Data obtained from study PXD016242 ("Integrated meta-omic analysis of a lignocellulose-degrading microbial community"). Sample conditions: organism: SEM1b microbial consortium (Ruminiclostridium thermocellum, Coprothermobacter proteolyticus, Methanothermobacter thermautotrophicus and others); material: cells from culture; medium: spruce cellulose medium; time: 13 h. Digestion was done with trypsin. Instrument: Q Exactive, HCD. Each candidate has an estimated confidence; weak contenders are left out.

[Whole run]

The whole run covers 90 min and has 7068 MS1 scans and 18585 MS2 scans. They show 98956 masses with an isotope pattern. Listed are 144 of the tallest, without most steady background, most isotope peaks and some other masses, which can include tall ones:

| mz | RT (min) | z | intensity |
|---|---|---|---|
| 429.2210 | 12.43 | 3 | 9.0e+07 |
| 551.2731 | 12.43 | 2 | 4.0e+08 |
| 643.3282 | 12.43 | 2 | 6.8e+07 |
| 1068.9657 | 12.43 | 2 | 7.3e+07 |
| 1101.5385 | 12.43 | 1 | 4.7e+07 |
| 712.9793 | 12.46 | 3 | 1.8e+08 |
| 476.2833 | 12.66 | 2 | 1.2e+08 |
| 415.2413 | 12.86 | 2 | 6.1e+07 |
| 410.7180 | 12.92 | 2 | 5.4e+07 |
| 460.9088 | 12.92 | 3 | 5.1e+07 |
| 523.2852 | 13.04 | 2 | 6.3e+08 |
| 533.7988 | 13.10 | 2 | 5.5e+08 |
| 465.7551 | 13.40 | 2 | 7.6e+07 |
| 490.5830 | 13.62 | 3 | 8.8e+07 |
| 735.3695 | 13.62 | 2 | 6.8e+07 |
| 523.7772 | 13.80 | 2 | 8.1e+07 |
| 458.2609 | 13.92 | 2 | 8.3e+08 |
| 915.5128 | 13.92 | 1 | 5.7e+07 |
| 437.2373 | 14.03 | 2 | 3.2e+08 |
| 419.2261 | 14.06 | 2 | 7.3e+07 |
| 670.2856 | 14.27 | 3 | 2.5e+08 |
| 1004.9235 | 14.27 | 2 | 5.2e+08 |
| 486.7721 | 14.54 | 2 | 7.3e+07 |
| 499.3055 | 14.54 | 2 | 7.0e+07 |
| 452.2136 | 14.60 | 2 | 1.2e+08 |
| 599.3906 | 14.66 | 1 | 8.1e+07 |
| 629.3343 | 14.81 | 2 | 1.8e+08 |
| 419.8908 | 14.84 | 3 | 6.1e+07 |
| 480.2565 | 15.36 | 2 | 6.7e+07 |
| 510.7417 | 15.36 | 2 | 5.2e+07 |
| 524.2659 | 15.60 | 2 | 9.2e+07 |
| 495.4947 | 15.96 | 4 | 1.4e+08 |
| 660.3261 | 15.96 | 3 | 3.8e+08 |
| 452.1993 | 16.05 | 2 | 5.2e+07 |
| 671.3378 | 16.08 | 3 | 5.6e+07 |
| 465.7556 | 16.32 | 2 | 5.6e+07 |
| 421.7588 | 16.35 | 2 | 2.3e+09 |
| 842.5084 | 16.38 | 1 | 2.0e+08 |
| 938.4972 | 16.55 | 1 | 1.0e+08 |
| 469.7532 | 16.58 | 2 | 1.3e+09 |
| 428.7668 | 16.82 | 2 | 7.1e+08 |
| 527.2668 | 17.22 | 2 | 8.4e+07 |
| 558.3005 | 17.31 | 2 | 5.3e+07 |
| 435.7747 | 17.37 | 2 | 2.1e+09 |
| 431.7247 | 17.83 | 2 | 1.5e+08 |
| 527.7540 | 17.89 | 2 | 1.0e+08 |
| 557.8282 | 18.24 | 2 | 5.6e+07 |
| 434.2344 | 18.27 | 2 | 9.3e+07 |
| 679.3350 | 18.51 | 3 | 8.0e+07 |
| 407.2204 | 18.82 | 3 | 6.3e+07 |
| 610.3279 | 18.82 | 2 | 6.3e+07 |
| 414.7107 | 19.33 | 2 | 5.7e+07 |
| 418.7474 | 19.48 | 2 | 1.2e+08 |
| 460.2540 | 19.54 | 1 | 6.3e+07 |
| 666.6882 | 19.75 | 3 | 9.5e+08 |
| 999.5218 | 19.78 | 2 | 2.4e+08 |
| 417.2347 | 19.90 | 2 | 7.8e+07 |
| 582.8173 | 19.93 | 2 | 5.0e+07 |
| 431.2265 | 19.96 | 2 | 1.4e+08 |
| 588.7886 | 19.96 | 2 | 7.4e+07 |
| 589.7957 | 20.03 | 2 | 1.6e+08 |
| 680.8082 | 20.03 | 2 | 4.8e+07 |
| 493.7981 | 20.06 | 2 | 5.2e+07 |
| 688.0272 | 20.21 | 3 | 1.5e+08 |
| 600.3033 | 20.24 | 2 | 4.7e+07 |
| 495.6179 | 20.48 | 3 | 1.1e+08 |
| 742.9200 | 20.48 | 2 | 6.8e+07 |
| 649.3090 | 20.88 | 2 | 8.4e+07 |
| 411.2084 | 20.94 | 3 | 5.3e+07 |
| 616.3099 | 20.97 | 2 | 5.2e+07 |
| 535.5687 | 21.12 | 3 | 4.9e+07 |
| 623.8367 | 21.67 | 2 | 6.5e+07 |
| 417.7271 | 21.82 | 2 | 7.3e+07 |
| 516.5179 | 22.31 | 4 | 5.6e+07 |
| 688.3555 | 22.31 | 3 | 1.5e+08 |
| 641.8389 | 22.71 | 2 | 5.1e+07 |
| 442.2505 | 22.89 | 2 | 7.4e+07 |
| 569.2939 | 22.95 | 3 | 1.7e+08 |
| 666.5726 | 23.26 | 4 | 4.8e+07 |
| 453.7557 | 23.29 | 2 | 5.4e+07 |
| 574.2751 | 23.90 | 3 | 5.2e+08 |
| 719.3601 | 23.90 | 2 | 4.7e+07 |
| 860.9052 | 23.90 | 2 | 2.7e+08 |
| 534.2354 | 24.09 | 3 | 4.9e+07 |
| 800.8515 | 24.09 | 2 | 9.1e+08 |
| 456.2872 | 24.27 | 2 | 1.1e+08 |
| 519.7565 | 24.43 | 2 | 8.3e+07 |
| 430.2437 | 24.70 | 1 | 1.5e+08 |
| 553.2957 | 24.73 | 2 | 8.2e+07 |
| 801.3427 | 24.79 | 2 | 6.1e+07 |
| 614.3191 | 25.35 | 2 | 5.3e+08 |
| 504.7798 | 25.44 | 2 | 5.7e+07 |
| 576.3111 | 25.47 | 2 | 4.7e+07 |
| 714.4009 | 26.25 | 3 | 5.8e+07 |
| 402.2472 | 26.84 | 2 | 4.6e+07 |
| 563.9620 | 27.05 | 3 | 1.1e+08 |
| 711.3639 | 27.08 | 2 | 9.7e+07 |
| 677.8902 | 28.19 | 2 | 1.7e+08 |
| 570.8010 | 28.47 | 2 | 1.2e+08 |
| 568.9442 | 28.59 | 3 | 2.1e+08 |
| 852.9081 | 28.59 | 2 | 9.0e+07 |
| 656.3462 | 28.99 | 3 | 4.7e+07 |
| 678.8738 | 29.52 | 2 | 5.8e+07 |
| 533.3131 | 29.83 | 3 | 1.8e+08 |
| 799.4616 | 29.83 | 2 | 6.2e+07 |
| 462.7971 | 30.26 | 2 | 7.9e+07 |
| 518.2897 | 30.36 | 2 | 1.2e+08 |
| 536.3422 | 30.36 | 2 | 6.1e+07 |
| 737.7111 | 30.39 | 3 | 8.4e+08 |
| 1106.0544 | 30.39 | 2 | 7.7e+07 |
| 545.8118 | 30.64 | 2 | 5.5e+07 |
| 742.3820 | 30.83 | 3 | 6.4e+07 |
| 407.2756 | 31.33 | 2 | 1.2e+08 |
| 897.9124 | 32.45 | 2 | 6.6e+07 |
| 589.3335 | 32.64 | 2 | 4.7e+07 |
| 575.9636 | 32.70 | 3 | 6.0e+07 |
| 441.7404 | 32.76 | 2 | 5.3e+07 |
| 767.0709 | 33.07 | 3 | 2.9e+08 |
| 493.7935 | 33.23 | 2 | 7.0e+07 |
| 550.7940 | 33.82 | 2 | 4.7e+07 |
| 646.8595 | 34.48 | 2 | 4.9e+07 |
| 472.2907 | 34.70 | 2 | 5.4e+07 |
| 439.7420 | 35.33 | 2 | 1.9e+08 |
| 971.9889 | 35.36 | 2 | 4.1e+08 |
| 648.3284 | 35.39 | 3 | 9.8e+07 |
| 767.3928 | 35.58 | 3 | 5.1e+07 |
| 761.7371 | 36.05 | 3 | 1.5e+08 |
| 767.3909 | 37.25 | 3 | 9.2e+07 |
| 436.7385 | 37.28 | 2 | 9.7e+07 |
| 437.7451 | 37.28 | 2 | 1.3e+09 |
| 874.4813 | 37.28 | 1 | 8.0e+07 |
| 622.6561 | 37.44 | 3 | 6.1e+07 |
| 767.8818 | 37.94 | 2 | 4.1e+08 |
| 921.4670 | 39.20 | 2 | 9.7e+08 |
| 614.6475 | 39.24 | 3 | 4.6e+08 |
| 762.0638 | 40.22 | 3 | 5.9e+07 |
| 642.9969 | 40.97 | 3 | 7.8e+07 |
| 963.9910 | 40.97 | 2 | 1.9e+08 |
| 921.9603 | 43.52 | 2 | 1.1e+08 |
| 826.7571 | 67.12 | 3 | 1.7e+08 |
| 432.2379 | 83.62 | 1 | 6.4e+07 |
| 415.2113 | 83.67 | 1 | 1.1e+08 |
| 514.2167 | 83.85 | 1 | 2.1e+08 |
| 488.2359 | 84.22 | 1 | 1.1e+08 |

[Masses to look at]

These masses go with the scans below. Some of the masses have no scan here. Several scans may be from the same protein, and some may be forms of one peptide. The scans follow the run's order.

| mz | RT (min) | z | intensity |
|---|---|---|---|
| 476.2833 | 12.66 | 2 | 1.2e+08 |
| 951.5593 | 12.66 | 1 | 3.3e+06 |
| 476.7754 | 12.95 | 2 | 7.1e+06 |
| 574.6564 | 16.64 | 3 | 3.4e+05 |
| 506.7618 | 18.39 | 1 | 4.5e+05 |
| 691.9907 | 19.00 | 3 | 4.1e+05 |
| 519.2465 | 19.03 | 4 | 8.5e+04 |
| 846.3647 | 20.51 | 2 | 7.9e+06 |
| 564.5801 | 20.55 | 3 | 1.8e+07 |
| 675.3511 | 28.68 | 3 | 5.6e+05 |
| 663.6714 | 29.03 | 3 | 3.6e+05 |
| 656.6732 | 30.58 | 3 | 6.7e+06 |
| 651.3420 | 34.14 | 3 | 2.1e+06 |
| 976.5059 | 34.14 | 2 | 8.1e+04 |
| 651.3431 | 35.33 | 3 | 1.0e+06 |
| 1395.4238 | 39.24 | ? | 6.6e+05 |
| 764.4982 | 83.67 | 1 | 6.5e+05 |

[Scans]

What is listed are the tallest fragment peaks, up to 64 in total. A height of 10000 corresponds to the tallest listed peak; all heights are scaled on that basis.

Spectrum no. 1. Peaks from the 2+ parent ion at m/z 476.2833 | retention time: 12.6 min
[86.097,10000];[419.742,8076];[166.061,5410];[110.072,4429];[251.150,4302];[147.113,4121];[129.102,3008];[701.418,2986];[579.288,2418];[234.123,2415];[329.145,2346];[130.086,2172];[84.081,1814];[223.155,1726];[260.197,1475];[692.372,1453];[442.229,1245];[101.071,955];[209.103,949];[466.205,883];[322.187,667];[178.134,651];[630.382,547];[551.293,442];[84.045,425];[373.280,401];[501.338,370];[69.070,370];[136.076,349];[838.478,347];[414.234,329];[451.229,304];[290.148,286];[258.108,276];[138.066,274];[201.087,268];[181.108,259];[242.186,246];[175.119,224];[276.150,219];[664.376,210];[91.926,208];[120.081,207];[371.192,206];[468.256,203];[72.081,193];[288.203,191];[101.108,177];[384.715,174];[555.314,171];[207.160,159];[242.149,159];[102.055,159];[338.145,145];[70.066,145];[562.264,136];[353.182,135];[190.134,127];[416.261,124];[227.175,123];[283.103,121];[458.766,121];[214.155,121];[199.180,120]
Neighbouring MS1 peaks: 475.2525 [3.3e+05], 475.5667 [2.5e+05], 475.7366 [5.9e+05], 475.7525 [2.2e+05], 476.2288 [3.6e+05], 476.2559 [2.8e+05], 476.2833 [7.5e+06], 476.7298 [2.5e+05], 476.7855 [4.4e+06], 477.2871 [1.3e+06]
Fragment matches:
m/z 86.097: imm. L/I
m/z 419.742: y(7)++
m/z 110.072: imm. H
m/z 251.150: b(2)+
m/z 147.113: y(1)+
m/z 129.102: y(1)-H2O+
m/z 701.418: y(6)+
m/z 579.288: b(5)+
m/z 329.145: internal AEQ
m/z 130.086: y(1)-NH3+
m/z 84.081: imm. K-NH3
m/z 223.155: a(2)+
m/z 260.197: y(2)+
m/z 692.372: b(6)+
m/z 442.229: internal AEQI
m/z 101.071: imm. Q
m/z 209.103: internal HA
m/z 466.205: internal HAEQ
m/z 322.187: b(3)+
m/z 630.382: y(5)+
m/z 551.293: a(5)+
m/z 84.045: imm. E-H2O
m/z 373.280: y(3)+
m/z 501.338: y(4)+
m/z 838.478: y(7)+
m/z 451.229: b(4)+
m/z 290.148: b(5)++
m/z 258.108: internal EQ
m/z 201.087: internal AE
m/z 181.108: internal HA-CO
m/z 242.186: y(2)-H2O+
m/z 664.376: a(6)+
m/z 371.192: internal EQI
m/z 101.108: imm. K
m/z 242.149: internal QI
m/z 102.055: imm. E
m/z 338.145: internal HAE
m/z 562.264: b(5)-NH3+
m/z 353.182: internal EQI-H2O
m/z 227.175: internal II
m/z 214.155: internal QI-CO
m/z 199.180: internal II-CO
Leading candidate: IHAEQIIK
Reliability: 99%

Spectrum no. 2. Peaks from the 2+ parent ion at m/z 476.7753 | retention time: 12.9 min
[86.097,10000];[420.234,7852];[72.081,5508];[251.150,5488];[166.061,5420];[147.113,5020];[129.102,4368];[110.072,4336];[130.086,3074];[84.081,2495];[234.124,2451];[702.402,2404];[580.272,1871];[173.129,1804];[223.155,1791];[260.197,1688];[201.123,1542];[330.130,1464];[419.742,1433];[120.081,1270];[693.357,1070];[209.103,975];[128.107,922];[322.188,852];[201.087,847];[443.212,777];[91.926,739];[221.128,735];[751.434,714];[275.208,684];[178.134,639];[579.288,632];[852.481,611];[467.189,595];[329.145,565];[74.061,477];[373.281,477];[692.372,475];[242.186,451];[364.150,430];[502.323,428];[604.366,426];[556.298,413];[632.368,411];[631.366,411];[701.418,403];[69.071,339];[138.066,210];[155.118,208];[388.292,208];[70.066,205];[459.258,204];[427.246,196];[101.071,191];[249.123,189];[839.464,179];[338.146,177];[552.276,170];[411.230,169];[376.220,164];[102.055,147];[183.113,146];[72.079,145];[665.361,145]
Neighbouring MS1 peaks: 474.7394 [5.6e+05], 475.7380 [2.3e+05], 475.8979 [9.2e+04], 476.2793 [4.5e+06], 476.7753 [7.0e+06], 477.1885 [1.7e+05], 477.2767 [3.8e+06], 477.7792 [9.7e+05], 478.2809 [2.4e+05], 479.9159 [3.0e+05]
Against scan 1, the neutral mass is about 0.98 Da heavier. Recurring here: that scan's b(2)+, b(3)+, y(1)+, y(2)+ and y(3)+. Shifted by that mass: scan 1's b(5)+ to 580.272, b(6)+ to 693.357, y(4)+ to 502.323, y(5)+ to 631.366, y(6)+ to 702.402.
Fragment matches:
m/z 86.097: imm. L/I
m/z 420.234: y(7)++
m/z 251.150: b(2)+
m/z 147.113: y(1)+
m/z 129.102: y(1)-H2O+
m/z 110.072: imm. H
m/z 130.086: y(1)-NH3+
m/z 84.081: imm. K-NH3
m/z 702.402: y(6)+
m/z 580.272: b(5)+
m/z 223.155: a(2)+
m/z 260.197: y(2)+
m/z 330.130: internal AEQ(deam)
m/z 693.357: b(6)+
m/z 209.103: internal HA
m/z 322.188: b(3)+
m/z 201.087: internal AE
m/z 443.212: internal AEQ(deam)I
m/z 467.189: internal HAEQ(deam)
m/z 373.281: y(3)+
m/z 242.186: y(2)-H2O+
m/z 502.323: y(4)+
m/z 631.366: y(5)+
m/z 839.464: y(7)+
m/z 338.146: internal HAE
m/z 552.276: a(5)+
m/z 411.230: y(7)-H2O++
m/z 102.055: imm. E
m/z 665.361: a(6)+
Leading candidate: IHAEQ(deam)IIK
Reliability: 99%

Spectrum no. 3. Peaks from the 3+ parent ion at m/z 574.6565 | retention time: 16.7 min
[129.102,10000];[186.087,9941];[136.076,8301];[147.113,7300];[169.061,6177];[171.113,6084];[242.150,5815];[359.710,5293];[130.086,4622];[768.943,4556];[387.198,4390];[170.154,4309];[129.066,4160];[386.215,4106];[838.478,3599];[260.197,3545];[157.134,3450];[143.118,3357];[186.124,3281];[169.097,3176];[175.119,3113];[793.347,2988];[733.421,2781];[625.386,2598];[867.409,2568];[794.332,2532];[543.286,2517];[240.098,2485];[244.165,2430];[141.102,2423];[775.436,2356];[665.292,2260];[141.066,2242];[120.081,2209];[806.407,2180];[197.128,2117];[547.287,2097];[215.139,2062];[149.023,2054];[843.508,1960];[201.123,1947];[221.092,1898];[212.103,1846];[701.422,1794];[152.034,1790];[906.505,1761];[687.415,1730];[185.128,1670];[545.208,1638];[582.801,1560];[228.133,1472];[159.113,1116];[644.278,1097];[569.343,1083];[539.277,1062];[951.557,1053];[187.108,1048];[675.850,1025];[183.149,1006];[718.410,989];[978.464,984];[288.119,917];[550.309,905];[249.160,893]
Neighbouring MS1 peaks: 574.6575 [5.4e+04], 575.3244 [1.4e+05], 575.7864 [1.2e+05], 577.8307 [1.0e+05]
Compared with scan 1, this peptide measures about 770.40 Da heavier. Shared peaks include that scan's y(1)+, y(2)+, y(6)+ and y(7)+.
Fragment matches:
m/z 129.102: y(1)-H2O+
m/z 186.087: b(2)+
m/z 147.113: y(1)+
m/z 169.061: b(2)-NH3+
m/z 130.086: y(1)-NH3+
m/z 768.943: y(13)++
m/z 838.478: y(7)+
m/z 260.197: y(2)+
m/z 733.421: y(12)++
m/z 625.386: y(10)++
m/z 240.098: b(3)-NH3+
m/z 701.422: y(6)+
m/z 951.557: y(8)+
m/z 288.119: internal ATD
Leading candidate: GQATDIK(cam)IHAEQIIK
Reliability: 70%

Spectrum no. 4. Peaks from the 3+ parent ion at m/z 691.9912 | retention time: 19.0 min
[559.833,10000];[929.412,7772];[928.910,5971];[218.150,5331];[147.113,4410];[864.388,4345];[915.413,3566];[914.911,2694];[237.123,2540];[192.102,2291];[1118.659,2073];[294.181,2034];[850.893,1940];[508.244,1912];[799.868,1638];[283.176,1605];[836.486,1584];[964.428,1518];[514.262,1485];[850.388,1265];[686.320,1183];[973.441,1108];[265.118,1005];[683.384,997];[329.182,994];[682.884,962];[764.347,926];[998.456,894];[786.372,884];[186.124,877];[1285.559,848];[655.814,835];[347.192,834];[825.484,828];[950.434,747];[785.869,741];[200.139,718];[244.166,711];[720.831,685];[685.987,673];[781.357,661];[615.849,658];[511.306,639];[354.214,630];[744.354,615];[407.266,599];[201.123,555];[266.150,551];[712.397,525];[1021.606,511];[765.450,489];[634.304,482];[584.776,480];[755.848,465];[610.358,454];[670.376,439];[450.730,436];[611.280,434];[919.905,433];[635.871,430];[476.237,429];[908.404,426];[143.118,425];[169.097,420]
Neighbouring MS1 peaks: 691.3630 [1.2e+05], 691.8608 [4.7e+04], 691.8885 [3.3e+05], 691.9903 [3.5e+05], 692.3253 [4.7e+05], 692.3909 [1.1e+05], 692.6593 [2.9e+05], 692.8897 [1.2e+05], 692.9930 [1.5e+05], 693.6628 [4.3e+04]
Fragment matches:
m/z 929.412: b(15)++ 13C
m/z 928.910: b(15)++
m/z 218.150: y(2)+
m/z 147.113: y(1)+
m/z 864.388: b(14)++
m/z 508.244: b(8)++
m/z 799.868: b(13)++
m/z 964.428: b(16)++
m/z 514.262: b(4)+
m/z 686.320: parent-NH3+++
m/z 329.182: y(3)-H2O+
m/z 764.347: b(12)++
m/z 998.456: b(8)-NH3+
m/z 347.192: y(3)+
m/z 200.139: y(2)-H2O+
m/z 720.831: b(11)++
m/z 685.987: parent-H2O+++
m/z 744.354: b(6)+
m/z 201.123: y(2)-NH3+
m/z 634.304: y(6)+
m/z 450.730: b(7)++
m/z 611.280: y(15)+++
m/z 919.905: b(15)-H2O++
m/z 476.237: y(4)+
Leading candidate: IERDTERDFFMSAEEAK
Reliability: 99%

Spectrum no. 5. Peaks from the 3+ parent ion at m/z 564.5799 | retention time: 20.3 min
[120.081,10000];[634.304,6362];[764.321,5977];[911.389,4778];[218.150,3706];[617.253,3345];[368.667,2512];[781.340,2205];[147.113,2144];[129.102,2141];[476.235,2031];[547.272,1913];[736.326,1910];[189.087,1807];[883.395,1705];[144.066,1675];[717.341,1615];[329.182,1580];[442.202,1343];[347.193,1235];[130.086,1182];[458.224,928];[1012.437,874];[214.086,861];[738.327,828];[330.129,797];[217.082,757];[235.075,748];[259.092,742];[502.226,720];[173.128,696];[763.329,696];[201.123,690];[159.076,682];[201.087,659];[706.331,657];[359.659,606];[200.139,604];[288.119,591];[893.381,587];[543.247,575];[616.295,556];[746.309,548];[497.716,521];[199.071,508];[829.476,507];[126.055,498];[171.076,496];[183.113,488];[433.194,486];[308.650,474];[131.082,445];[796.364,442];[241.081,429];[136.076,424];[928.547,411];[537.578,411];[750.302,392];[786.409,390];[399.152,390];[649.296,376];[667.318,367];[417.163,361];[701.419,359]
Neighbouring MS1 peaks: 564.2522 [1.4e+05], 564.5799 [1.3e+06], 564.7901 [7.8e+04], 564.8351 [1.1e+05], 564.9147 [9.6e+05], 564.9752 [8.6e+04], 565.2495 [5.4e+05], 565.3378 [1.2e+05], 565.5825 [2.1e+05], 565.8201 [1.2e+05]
Against scan 4, the neutral mass is about 382.23 Da lighter. Shared peaks include scan 4's y(1)+, y(2)+, y(3)+, y(4)+ and y(6)+.
Fragment matches:
m/z 120.081: imm. F
m/z 634.304: y(6)+
m/z 764.321: b(6)+
m/z 911.389: b(7)+
m/z 218.150: y(2)+
m/z 617.253: b(5)+
m/z 781.340: y(7)+
m/z 147.113: y(1)+
m/z 129.102: y(1)-H2O+
m/z 476.235: y(4)+
m/z 547.272: y(5)+
m/z 736.326: a(6)+
m/z 189.087: a(2)+
m/z 883.395: a(7)+
m/z 717.341: y(7)-CH4SO+
m/z 329.182: y(3)-H2O+
m/z 347.193: y(3)+
m/z 130.086: y(1)-NH3+
m/z 458.224: y(4)-H2O+
m/z 738.327: y(12)++
m/z 330.129: internal AEE
m/z 217.082: b(2)+
m/z 235.075: internal M(ox)S
m/z 259.092: internal EE
m/z 502.226: b(4)+
m/z 763.329: y(7)-H2O+
m/z 201.123: y(2)-NH3+
m/z 159.076: internal SA
m/z 201.087: internal AE
m/z 706.331: y(12)-CH4SO++
m/z 200.139: y(2)-H2O+
m/z 288.119: internal SAE
m/z 893.381: b(7)-H2O+
m/z 543.247: parent-CH4SO+++
m/z 616.295: y(6)-H2O+
m/z 746.309: b(6)-H2O+
m/z 199.071: b(2)-H2O+
m/z 308.650: y(6)-H2O++
m/z 131.082: internal SA-CO
m/z 241.081: internal EE-H2O
m/z 417.163: internal SAEE
Leading candidate: DTERDFFM(ox)SAEEAK
Reliability: 99%

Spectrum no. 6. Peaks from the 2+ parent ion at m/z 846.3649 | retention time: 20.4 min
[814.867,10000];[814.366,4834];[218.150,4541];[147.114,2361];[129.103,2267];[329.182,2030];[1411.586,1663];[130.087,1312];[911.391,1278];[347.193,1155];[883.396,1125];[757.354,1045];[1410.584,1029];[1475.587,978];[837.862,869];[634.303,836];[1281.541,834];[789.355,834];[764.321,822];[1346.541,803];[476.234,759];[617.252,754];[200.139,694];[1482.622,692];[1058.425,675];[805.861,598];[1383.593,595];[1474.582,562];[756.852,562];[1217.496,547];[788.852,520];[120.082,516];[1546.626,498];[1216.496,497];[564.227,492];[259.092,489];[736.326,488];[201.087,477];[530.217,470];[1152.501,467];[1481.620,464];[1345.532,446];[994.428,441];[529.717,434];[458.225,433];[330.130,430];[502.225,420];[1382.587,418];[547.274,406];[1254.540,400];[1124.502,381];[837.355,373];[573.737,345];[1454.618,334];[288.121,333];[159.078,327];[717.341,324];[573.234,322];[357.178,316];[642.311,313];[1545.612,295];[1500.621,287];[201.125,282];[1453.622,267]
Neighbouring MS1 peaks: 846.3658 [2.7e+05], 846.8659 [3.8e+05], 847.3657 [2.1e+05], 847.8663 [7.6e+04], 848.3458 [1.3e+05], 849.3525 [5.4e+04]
The same neutral mass as scan 5, in a different charge state and at about the same time. Shared peaks include scan 5's b(6)+, b(7)+, y(1)+, y(2)+, y(3)+, y(4)+, y(5)+ and y(6)+.
Fragment matches:
m/z 814.366: parent-CH4SO++
m/z 218.150: y(2)+
m/z 147.114: y(1)+
m/z 129.103: y(1)-H2O+
m/z 329.182: y(3)-H2O+
m/z 1411.586: b(12)-CH4SO+ 13C
m/z 130.087: y(1)-NH3+
m/z 911.391: b(7)+
m/z 347.193: y(3)+
m/z 883.396: a(7)+
m/z 1410.584: b(12)-CH4SO+
m/z 1475.587: b(12)+ 13C
m/z 634.303: y(6)+
m/z 1281.541: b(11)-CH4SO+
m/z 789.355: y(13)++ 13C
m/z 764.321: b(6)+
m/z 476.234: y(4)+
m/z 617.252: b(5)+
m/z 200.139: y(2)-H2O+
m/z 1482.622: b(13)-CH4SO+ 13C
m/z 1058.425: b(8)+
m/z 1474.582: b(12)+
m/z 756.852: y(13)-CH4SO++
m/z 1217.496: b(10)+ 13C
m/z 788.852: y(13)++
m/z 120.082: imm. F
m/z 1546.626: b(13)+ 13C
m/z 1216.496: b(10)+
m/z 564.227: b(9)-H2O++
m/z 736.326: a(6)+
m/z 530.217: b(8)++ 13C
m/z 1152.501: b(10)-CH4SO+
m/z 1481.620: b(13)-CH4SO+
m/z 1345.532: b(11)+
m/z 994.428: b(8)-CH4SO+
m/z 529.717: b(8)++
m/z 458.225: y(4)-H2O+
m/z 330.130: internal AEE
m/z 502.225: b(4)+
m/z 547.274: y(5)+
m/z 837.355: parent-H2O++
m/z 573.737: b(9)++ 13C
m/z 288.121: internal SAE
m/z 717.341: y(7)-CH4SO+
m/z 573.234: b(9)++
m/z 1545.612: b(13)+
m/z 201.125: y(2)-NH3+
Leading candidate: DTERDFFM(ox)SAEEAK
Reliability: 99%

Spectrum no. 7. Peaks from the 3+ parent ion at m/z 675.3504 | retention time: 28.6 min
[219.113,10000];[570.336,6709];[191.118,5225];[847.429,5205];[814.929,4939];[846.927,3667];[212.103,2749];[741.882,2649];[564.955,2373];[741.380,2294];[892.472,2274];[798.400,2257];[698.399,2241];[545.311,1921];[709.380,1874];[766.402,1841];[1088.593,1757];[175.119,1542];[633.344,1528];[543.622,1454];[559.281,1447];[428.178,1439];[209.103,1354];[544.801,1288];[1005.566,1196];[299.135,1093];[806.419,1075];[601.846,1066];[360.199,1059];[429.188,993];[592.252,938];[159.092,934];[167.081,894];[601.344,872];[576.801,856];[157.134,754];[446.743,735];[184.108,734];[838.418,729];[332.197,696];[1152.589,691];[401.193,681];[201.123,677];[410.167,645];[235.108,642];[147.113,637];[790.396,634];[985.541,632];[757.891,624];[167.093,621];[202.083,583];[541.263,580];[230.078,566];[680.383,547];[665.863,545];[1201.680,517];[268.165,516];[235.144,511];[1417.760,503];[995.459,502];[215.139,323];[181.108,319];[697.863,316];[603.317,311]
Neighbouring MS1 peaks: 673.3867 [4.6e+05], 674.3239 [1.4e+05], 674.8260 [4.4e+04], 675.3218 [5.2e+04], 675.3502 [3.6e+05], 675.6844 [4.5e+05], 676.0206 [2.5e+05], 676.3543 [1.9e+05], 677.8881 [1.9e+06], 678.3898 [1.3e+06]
Fragment matches:
m/z 219.113: b(2)+
m/z 570.336: y(6)+
m/z 191.118: a(2)+
m/z 847.429: y(15)++ 13C
m/z 814.929: y(15)-CH4SO++
m/z 846.927: y(15)++
m/z 212.103: internal PN
m/z 741.882: y(13)++ 13C
m/z 564.955: y(15)+++
m/z 741.380: y(13)++
m/z 892.472: y(8)+
m/z 798.400: y(14)++
m/z 698.399: y(7)+
m/z 709.380: y(13)-CH4SO++
m/z 766.402: y(14)-CH4SO++
m/z 1088.593: y(10)-CH4SO+
m/z 175.119: y(1)+
m/z 633.344: y(11)++
m/z 428.178: internal PNSE
m/z 544.801: y(10)-CH4SO++
m/z 1005.566: y(9)+
m/z 299.135: internal PNS
m/z 601.846: y(11)-CH4SO++ 13C
m/z 360.199: y(4)+
m/z 601.344: y(11)-CH4SO++
m/z 576.801: y(10)++
m/z 446.743: y(8)++
m/z 184.108: internal PN-CO
m/z 838.418: y(15)-NH3++
m/z 332.197: b(3)+
m/z 1152.589: y(10)+
m/z 202.083: internal NS
m/z 541.263: internal PNSEI
m/z 665.863: y(12)-CH4SO++
m/z 1201.680: y(11)-CH4SO+
m/z 268.165: internal PLG
m/z 1417.760: y(13)-CH4SO+
m/z 697.863: y(12)++
Leading candidate: FALPNSEIM(ox)IH(cam)QPLGGAR
Reliability: 90%

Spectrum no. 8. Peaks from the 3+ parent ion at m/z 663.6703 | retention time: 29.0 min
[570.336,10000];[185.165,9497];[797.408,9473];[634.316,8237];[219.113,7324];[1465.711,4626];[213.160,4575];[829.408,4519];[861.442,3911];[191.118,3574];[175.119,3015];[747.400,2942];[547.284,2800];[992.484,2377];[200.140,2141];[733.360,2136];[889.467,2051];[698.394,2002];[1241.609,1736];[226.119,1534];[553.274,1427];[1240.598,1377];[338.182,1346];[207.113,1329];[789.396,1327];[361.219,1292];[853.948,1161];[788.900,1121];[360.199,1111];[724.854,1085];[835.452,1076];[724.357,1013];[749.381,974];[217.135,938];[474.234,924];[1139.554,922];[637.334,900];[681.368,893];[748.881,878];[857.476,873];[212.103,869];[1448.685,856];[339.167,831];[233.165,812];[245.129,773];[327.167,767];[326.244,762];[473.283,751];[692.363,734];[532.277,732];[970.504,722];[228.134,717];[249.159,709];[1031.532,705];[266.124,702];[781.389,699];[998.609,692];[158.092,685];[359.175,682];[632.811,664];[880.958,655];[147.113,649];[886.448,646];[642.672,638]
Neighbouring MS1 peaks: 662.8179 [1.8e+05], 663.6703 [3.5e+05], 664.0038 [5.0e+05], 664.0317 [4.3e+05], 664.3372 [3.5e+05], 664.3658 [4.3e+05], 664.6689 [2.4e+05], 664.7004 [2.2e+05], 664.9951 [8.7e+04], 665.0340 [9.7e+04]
Fragment matches:
m/z 570.336: y(6)+
m/z 797.408: y(15)-CH4SO++
m/z 219.113: b(2)+
m/z 829.408: y(15)++
m/z 191.118: a(2)+
m/z 175.119: y(1)+
m/z 698.394: y(7)+
m/z 553.274: y(15)+++
m/z 360.199: y(4)+
m/z 835.452: y(8)+
m/z 681.368: y(7)-NH3+
m/z 473.283: y(5)+
m/z 228.134: internal LGG
m/z 158.092: y(1)-NH3+
Leading candidate: FALPNSEIM(ox)IHQPLGGAR + a sodium ion in place of a proton (+21.982 Da) (site open)
Reliability: 40%

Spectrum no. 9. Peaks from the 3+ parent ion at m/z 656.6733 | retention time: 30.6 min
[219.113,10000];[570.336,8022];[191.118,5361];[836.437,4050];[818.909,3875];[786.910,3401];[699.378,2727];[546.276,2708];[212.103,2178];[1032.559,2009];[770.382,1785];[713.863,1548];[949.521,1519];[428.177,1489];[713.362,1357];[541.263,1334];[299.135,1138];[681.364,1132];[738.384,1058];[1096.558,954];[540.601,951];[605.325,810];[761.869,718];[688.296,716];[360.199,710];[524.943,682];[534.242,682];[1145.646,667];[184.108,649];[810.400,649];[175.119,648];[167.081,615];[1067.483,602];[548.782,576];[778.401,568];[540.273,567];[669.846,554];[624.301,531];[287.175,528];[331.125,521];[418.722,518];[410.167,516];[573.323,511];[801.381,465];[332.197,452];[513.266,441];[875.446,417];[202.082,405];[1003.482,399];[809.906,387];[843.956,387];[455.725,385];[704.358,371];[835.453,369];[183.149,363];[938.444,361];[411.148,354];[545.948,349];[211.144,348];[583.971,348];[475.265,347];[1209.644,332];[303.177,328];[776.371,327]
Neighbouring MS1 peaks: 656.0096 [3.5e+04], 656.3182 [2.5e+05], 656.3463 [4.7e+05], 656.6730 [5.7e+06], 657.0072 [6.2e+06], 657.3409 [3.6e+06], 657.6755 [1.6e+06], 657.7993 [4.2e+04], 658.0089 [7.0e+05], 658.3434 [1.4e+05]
Compared with scan 7, the neutral mass is about 56.03 Da lighter. Recurring here: that scan's b(2)+, b(3)+, y(1)+, y(4)+ and y(6)+. Shifted by that mass, divided by the ion's charge: that scan's y(8)+ to 836.437, y(8)++ to 418.722, y(9)+ to 949.521, y(10)+ to 1096.558, y(10)++ to 548.782.
Fragment matches:
m/z 219.113: b(2)+
m/z 570.336: y(6)+
m/z 191.118: a(2)+
m/z 836.437: y(8)+
m/z 818.909: y(15)++
m/z 786.910: y(15)-CH4SO++
m/z 699.378: y(7)+
m/z 546.276: y(15)+++
m/z 212.103: internal PN
m/z 1032.559: y(10)-CH4SO+
m/z 770.382: y(14)++
m/z 713.863: y(13)++ 13C
m/z 949.521: y(9)+
m/z 428.177: internal PNSE
m/z 713.362: y(13)++
m/z 541.263: internal PNSEI
m/z 299.135: internal PNS
m/z 681.364: y(13)-CH4SO++
m/z 738.384: y(14)-CH4SO++
m/z 1096.558: y(10)+
m/z 605.325: y(11)++
m/z 761.869: y(14)-NH3++
m/z 688.296: internal PNSEIM(ox)
m/z 360.199: y(4)+
m/z 1145.646: y(11)-CH4SO+
m/z 184.108: internal PN-CO
m/z 810.400: y(15)-NH3++
m/z 175.119: y(1)+
m/z 548.782: y(10)++
m/z 540.273: y(10)-NH3++
m/z 669.846: y(12)++
m/z 331.125: internal NSE
m/z 418.722: y(8)++
m/z 573.323: y(11)-CH4SO++
m/z 332.197: b(3)+
m/z 875.446: y(16)++
m/z 202.082: internal NS
m/z 809.906: y(15)-H2O++
m/z 704.358: y(13)-H2O++
m/z 183.149: internal LP-CO
m/z 211.144: internal LP
m/z 583.971: y(16)+++
m/z 475.265: y(9)++
m/z 1209.644: y(11)+
m/z 303.177: y(3)+
Leading candidate: FALPNSEIM(ox)IHQ(deam)PLGGAR
Reliability: 99%

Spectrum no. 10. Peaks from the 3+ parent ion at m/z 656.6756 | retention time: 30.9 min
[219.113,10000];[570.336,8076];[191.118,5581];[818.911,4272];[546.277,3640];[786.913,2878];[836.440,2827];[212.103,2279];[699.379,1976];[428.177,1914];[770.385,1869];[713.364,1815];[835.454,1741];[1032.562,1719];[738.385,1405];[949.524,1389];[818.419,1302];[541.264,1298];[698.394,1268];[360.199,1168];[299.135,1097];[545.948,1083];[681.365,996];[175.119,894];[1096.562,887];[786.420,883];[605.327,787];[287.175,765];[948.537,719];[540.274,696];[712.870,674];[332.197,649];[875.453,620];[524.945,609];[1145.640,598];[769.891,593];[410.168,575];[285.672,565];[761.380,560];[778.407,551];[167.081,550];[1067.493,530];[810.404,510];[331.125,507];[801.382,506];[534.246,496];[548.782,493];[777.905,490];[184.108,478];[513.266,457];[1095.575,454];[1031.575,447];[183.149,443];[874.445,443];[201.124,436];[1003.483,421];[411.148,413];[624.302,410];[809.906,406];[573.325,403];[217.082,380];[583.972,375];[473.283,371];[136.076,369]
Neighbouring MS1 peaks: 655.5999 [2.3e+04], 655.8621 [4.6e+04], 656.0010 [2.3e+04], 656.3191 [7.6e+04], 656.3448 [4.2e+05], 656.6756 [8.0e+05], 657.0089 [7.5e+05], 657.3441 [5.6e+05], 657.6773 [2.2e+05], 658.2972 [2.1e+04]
Same precursor as scan 9 and at about the same time. Shared peaks include scan 9's y(10)++, y(11)++, y(13)++, y(14)++, y(15)++, y(15)+++, y(16)++ and y(16)+++.
Fragment matches:
m/z 219.113: b(2)+
m/z 570.336: y(6)+
m/z 191.118: a(2)+
m/z 818.911: y(15)++
m/z 546.277: y(15)+++
m/z 786.913: y(15)-CH4SO++
m/z 836.440: y(8)+
m/z 212.103: internal PN
m/z 699.379: y(7)+
m/z 428.177: internal PNSE
m/z 770.385: y(14)++
m/z 713.364: y(13)++
m/z 1032.562: y(10)-CH4SO+
m/z 738.385: y(14)-CH4SO++
m/z 949.524: y(9)+
m/z 541.264: internal PNSEI
m/z 360.199: y(4)+
m/z 299.135: internal PNS
m/z 681.365: y(13)-CH4SO++
m/z 175.119: y(1)+
m/z 1096.562: y(10)+
m/z 605.327: y(11)++
m/z 540.274: y(10)-NH3++
m/z 332.197: b(3)+
m/z 875.453: y(16)++
m/z 1145.640: y(11)-CH4SO+
m/z 285.672: y(6)++
m/z 761.380: y(14)-H2O++
m/z 810.404: y(15)-NH3++
m/z 331.125: internal NSE
m/z 548.782: y(10)++
m/z 184.108: internal PN-CO
m/z 809.906: y(15)-H2O++
m/z 573.325: y(11)-CH4SO++
m/z 217.082: internal SE
m/z 583.972: y(16)+++
m/z 473.283: y(5)+
Leading candidate: FALPNSEIM(ox)IHQ(deam)PLGGAR
Reliability: 95%

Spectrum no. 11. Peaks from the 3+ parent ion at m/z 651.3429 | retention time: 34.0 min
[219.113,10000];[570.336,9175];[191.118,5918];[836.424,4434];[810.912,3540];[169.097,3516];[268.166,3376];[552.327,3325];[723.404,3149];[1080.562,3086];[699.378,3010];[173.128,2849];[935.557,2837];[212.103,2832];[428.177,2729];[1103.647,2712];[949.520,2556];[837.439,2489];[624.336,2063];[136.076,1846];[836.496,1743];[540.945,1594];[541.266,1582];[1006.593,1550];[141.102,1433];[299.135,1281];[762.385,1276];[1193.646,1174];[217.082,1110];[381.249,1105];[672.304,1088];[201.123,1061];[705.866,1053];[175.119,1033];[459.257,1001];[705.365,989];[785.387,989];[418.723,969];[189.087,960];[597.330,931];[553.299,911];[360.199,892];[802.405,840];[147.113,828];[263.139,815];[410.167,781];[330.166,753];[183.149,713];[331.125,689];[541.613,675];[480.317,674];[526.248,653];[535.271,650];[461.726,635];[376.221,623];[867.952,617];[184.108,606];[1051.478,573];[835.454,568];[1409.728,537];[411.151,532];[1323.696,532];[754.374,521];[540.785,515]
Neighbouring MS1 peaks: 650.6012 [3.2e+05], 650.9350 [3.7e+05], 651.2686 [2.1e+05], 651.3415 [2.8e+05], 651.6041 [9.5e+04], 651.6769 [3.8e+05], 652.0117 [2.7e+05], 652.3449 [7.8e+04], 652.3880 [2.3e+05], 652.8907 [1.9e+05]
Relative to scan 9, this peptide measures about 15.99 Da lighter. The peaks in common include scan 9's b(2)+, y(1)+, y(4)+, y(6)+, y(7)+, y(8)++ and y(9)+. Moved by the same mass, divided by the ion's charge: that scan's y(10)+ to 1080.562, y(10)++ to 540.785, y(11)+ to 1193.646, y(11)++ to 597.330, y(13)++ to 705.365.
Fragment matches:
m/z 219.113: b(2)+
m/z 570.336: y(6)+
m/z 191.118: a(2)+
m/z 810.912: y(15)++
m/z 268.166: internal PLG
m/z 1080.562: y(10)+
m/z 699.378: y(7)+
m/z 212.103: internal PN
m/z 428.177: internal PNSE
m/z 949.520: y(9)+
m/z 540.945: y(15)+++
m/z 299.135: internal PNS
m/z 762.385: y(14)++
m/z 1193.646: y(11)+
m/z 217.082: internal SE
m/z 672.304: internal PNSEIM
m/z 705.866: y(13)++ 13C
m/z 175.119: y(1)+
m/z 705.365: y(13)++
m/z 418.723: y(8)++
m/z 189.087: internal SE-CO
m/z 597.330: y(11)++
m/z 360.199: y(4)+
m/z 802.405: y(15)-NH3++
m/z 330.166: internal SEI
m/z 331.125: internal NSE
m/z 184.108: internal PN-CO
m/z 1409.728: y(13)+
m/z 540.785: y(10)++
Leading candidate: FALPNSEIMIHQ(deam)PLGGAR
Reliability: 99%

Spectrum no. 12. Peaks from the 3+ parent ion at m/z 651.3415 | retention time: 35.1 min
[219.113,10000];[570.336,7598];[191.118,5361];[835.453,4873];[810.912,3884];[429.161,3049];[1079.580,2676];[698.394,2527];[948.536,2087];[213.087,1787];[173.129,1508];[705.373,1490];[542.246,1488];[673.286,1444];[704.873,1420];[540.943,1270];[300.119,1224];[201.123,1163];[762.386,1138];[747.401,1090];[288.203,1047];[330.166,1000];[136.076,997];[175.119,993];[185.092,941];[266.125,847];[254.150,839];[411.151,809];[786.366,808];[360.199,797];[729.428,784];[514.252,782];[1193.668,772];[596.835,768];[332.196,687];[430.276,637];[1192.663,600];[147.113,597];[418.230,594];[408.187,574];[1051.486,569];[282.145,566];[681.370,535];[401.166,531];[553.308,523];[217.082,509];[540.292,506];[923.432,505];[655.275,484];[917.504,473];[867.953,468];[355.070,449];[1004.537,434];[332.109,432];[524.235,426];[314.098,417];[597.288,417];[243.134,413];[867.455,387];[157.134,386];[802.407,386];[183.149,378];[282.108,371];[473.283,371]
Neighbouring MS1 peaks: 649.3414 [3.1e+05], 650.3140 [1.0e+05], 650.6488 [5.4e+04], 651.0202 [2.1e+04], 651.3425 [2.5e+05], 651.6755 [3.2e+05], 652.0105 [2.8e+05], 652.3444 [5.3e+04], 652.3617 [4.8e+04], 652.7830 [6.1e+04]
The same precursor as scan 11. A modification may sit on another residue here, which would move the fragments between the two sites. Recurring here: scan 11's b(2)+, y(1)+, y(4)+, y(6)+, y(14)++, y(15)++ and y(15)+++.
Fragment matches:
m/z 219.113: b(2)+
m/z 570.336: y(6)+
m/z 191.118: a(2)+
m/z 835.453: y(8)+
m/z 810.912: y(15)++
m/z 429.161: internal PN(deam)SE
m/z 1079.580: y(10)+
m/z 698.394: y(7)+
m/z 948.536: y(9)+
m/z 213.087: internal PN(deam)
m/z 705.373: y(13)++ 13C
m/z 542.246: internal PN(deam)SEI
m/z 673.286: internal PN(deam)SEIM
m/z 704.873: y(13)++
m/z 540.943: y(15)+++
m/z 300.119: internal PN(deam)S
m/z 762.386: y(14)++
m/z 330.166: internal SEI
m/z 175.119: y(1)+
m/z 185.092: internal PN(deam)-CO
m/z 266.125: internal HQ
m/z 360.199: y(4)+
m/z 1193.668: y(11)+ 13C
m/z 596.835: y(11)++
m/z 332.196: b(3)+
m/z 1192.663: y(11)+
m/z 418.230: y(8)++
m/z 681.370: y(7)-NH3+
m/z 553.308: y(6)-NH3+
m/z 217.082: internal SE
m/z 540.292: y(10)++
m/z 867.953: y(16)++ 13C
m/z 332.109: internal N(deam)SE
m/z 314.098: internal N(deam)SE-H2O
m/z 243.134: internal EI
m/z 867.455: y(16)++
m/z 282.108: internal PN(deam)S-H2O
m/z 473.283: y(5)+
Leading candidate: FALPN(deam)SEIMIHQPLGGAR
Reliability: 98%

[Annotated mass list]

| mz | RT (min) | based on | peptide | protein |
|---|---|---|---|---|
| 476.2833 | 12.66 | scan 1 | IHAEQIIK | clpP |
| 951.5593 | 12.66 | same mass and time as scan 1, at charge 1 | IHAEQIIK | clpP |
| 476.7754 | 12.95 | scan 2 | IHAEQ(deam)IIK | clpP |
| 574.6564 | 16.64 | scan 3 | GQATDIK(cam)IHAEQIIK (uncertain) | clpP, if the peptide is right |
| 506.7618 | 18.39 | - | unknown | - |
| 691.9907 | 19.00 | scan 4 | IERDTERDFFMSAEEAK | clpP |
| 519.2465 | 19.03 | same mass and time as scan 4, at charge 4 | IERDTERDFFMSAEEAK | clpP |
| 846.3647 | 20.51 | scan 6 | DTERDFFM(ox)SAEEAK | clpP |
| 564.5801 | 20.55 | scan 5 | DTERDFFM(ox)SAEEAK | clpP |
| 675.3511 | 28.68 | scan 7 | FALPNSEIM(ox)IH(cam)QPLGGAR | clpP |
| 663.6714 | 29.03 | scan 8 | FALPNSEIM(ox)IHQPLGGAR with a sodium ion in place of a proton (+21.982 Da) (unlocalised) (only a guess) | clpP, if the peptide is right |
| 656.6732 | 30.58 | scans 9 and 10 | FALPNSEIM(ox)IHQ(deam)PLGGAR | clpP |
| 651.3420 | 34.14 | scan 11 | FALPNSEIMIHQ(deam)PLGGAR | clpP |
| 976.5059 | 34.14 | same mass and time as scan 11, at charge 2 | FALPNSEIMIHQ(deam)PLGGAR | clpP |
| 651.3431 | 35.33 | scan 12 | FALPN(deam)SEIMIHQPLGGAR | clpP |
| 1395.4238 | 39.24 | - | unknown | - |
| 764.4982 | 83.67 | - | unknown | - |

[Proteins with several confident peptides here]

- Scans 1, 2, 4, 5, 6, 7, 9, 10, 11 and 12: 4 peptides of ATP-dependent Clp protease proteolytic subunit (clpP, A3DJ10, Acetivibrio thermocellus). These scans cover residues 113-130, 138-145 and 165-181 of its 194 residues. Scans 3 and 8 may belong here too.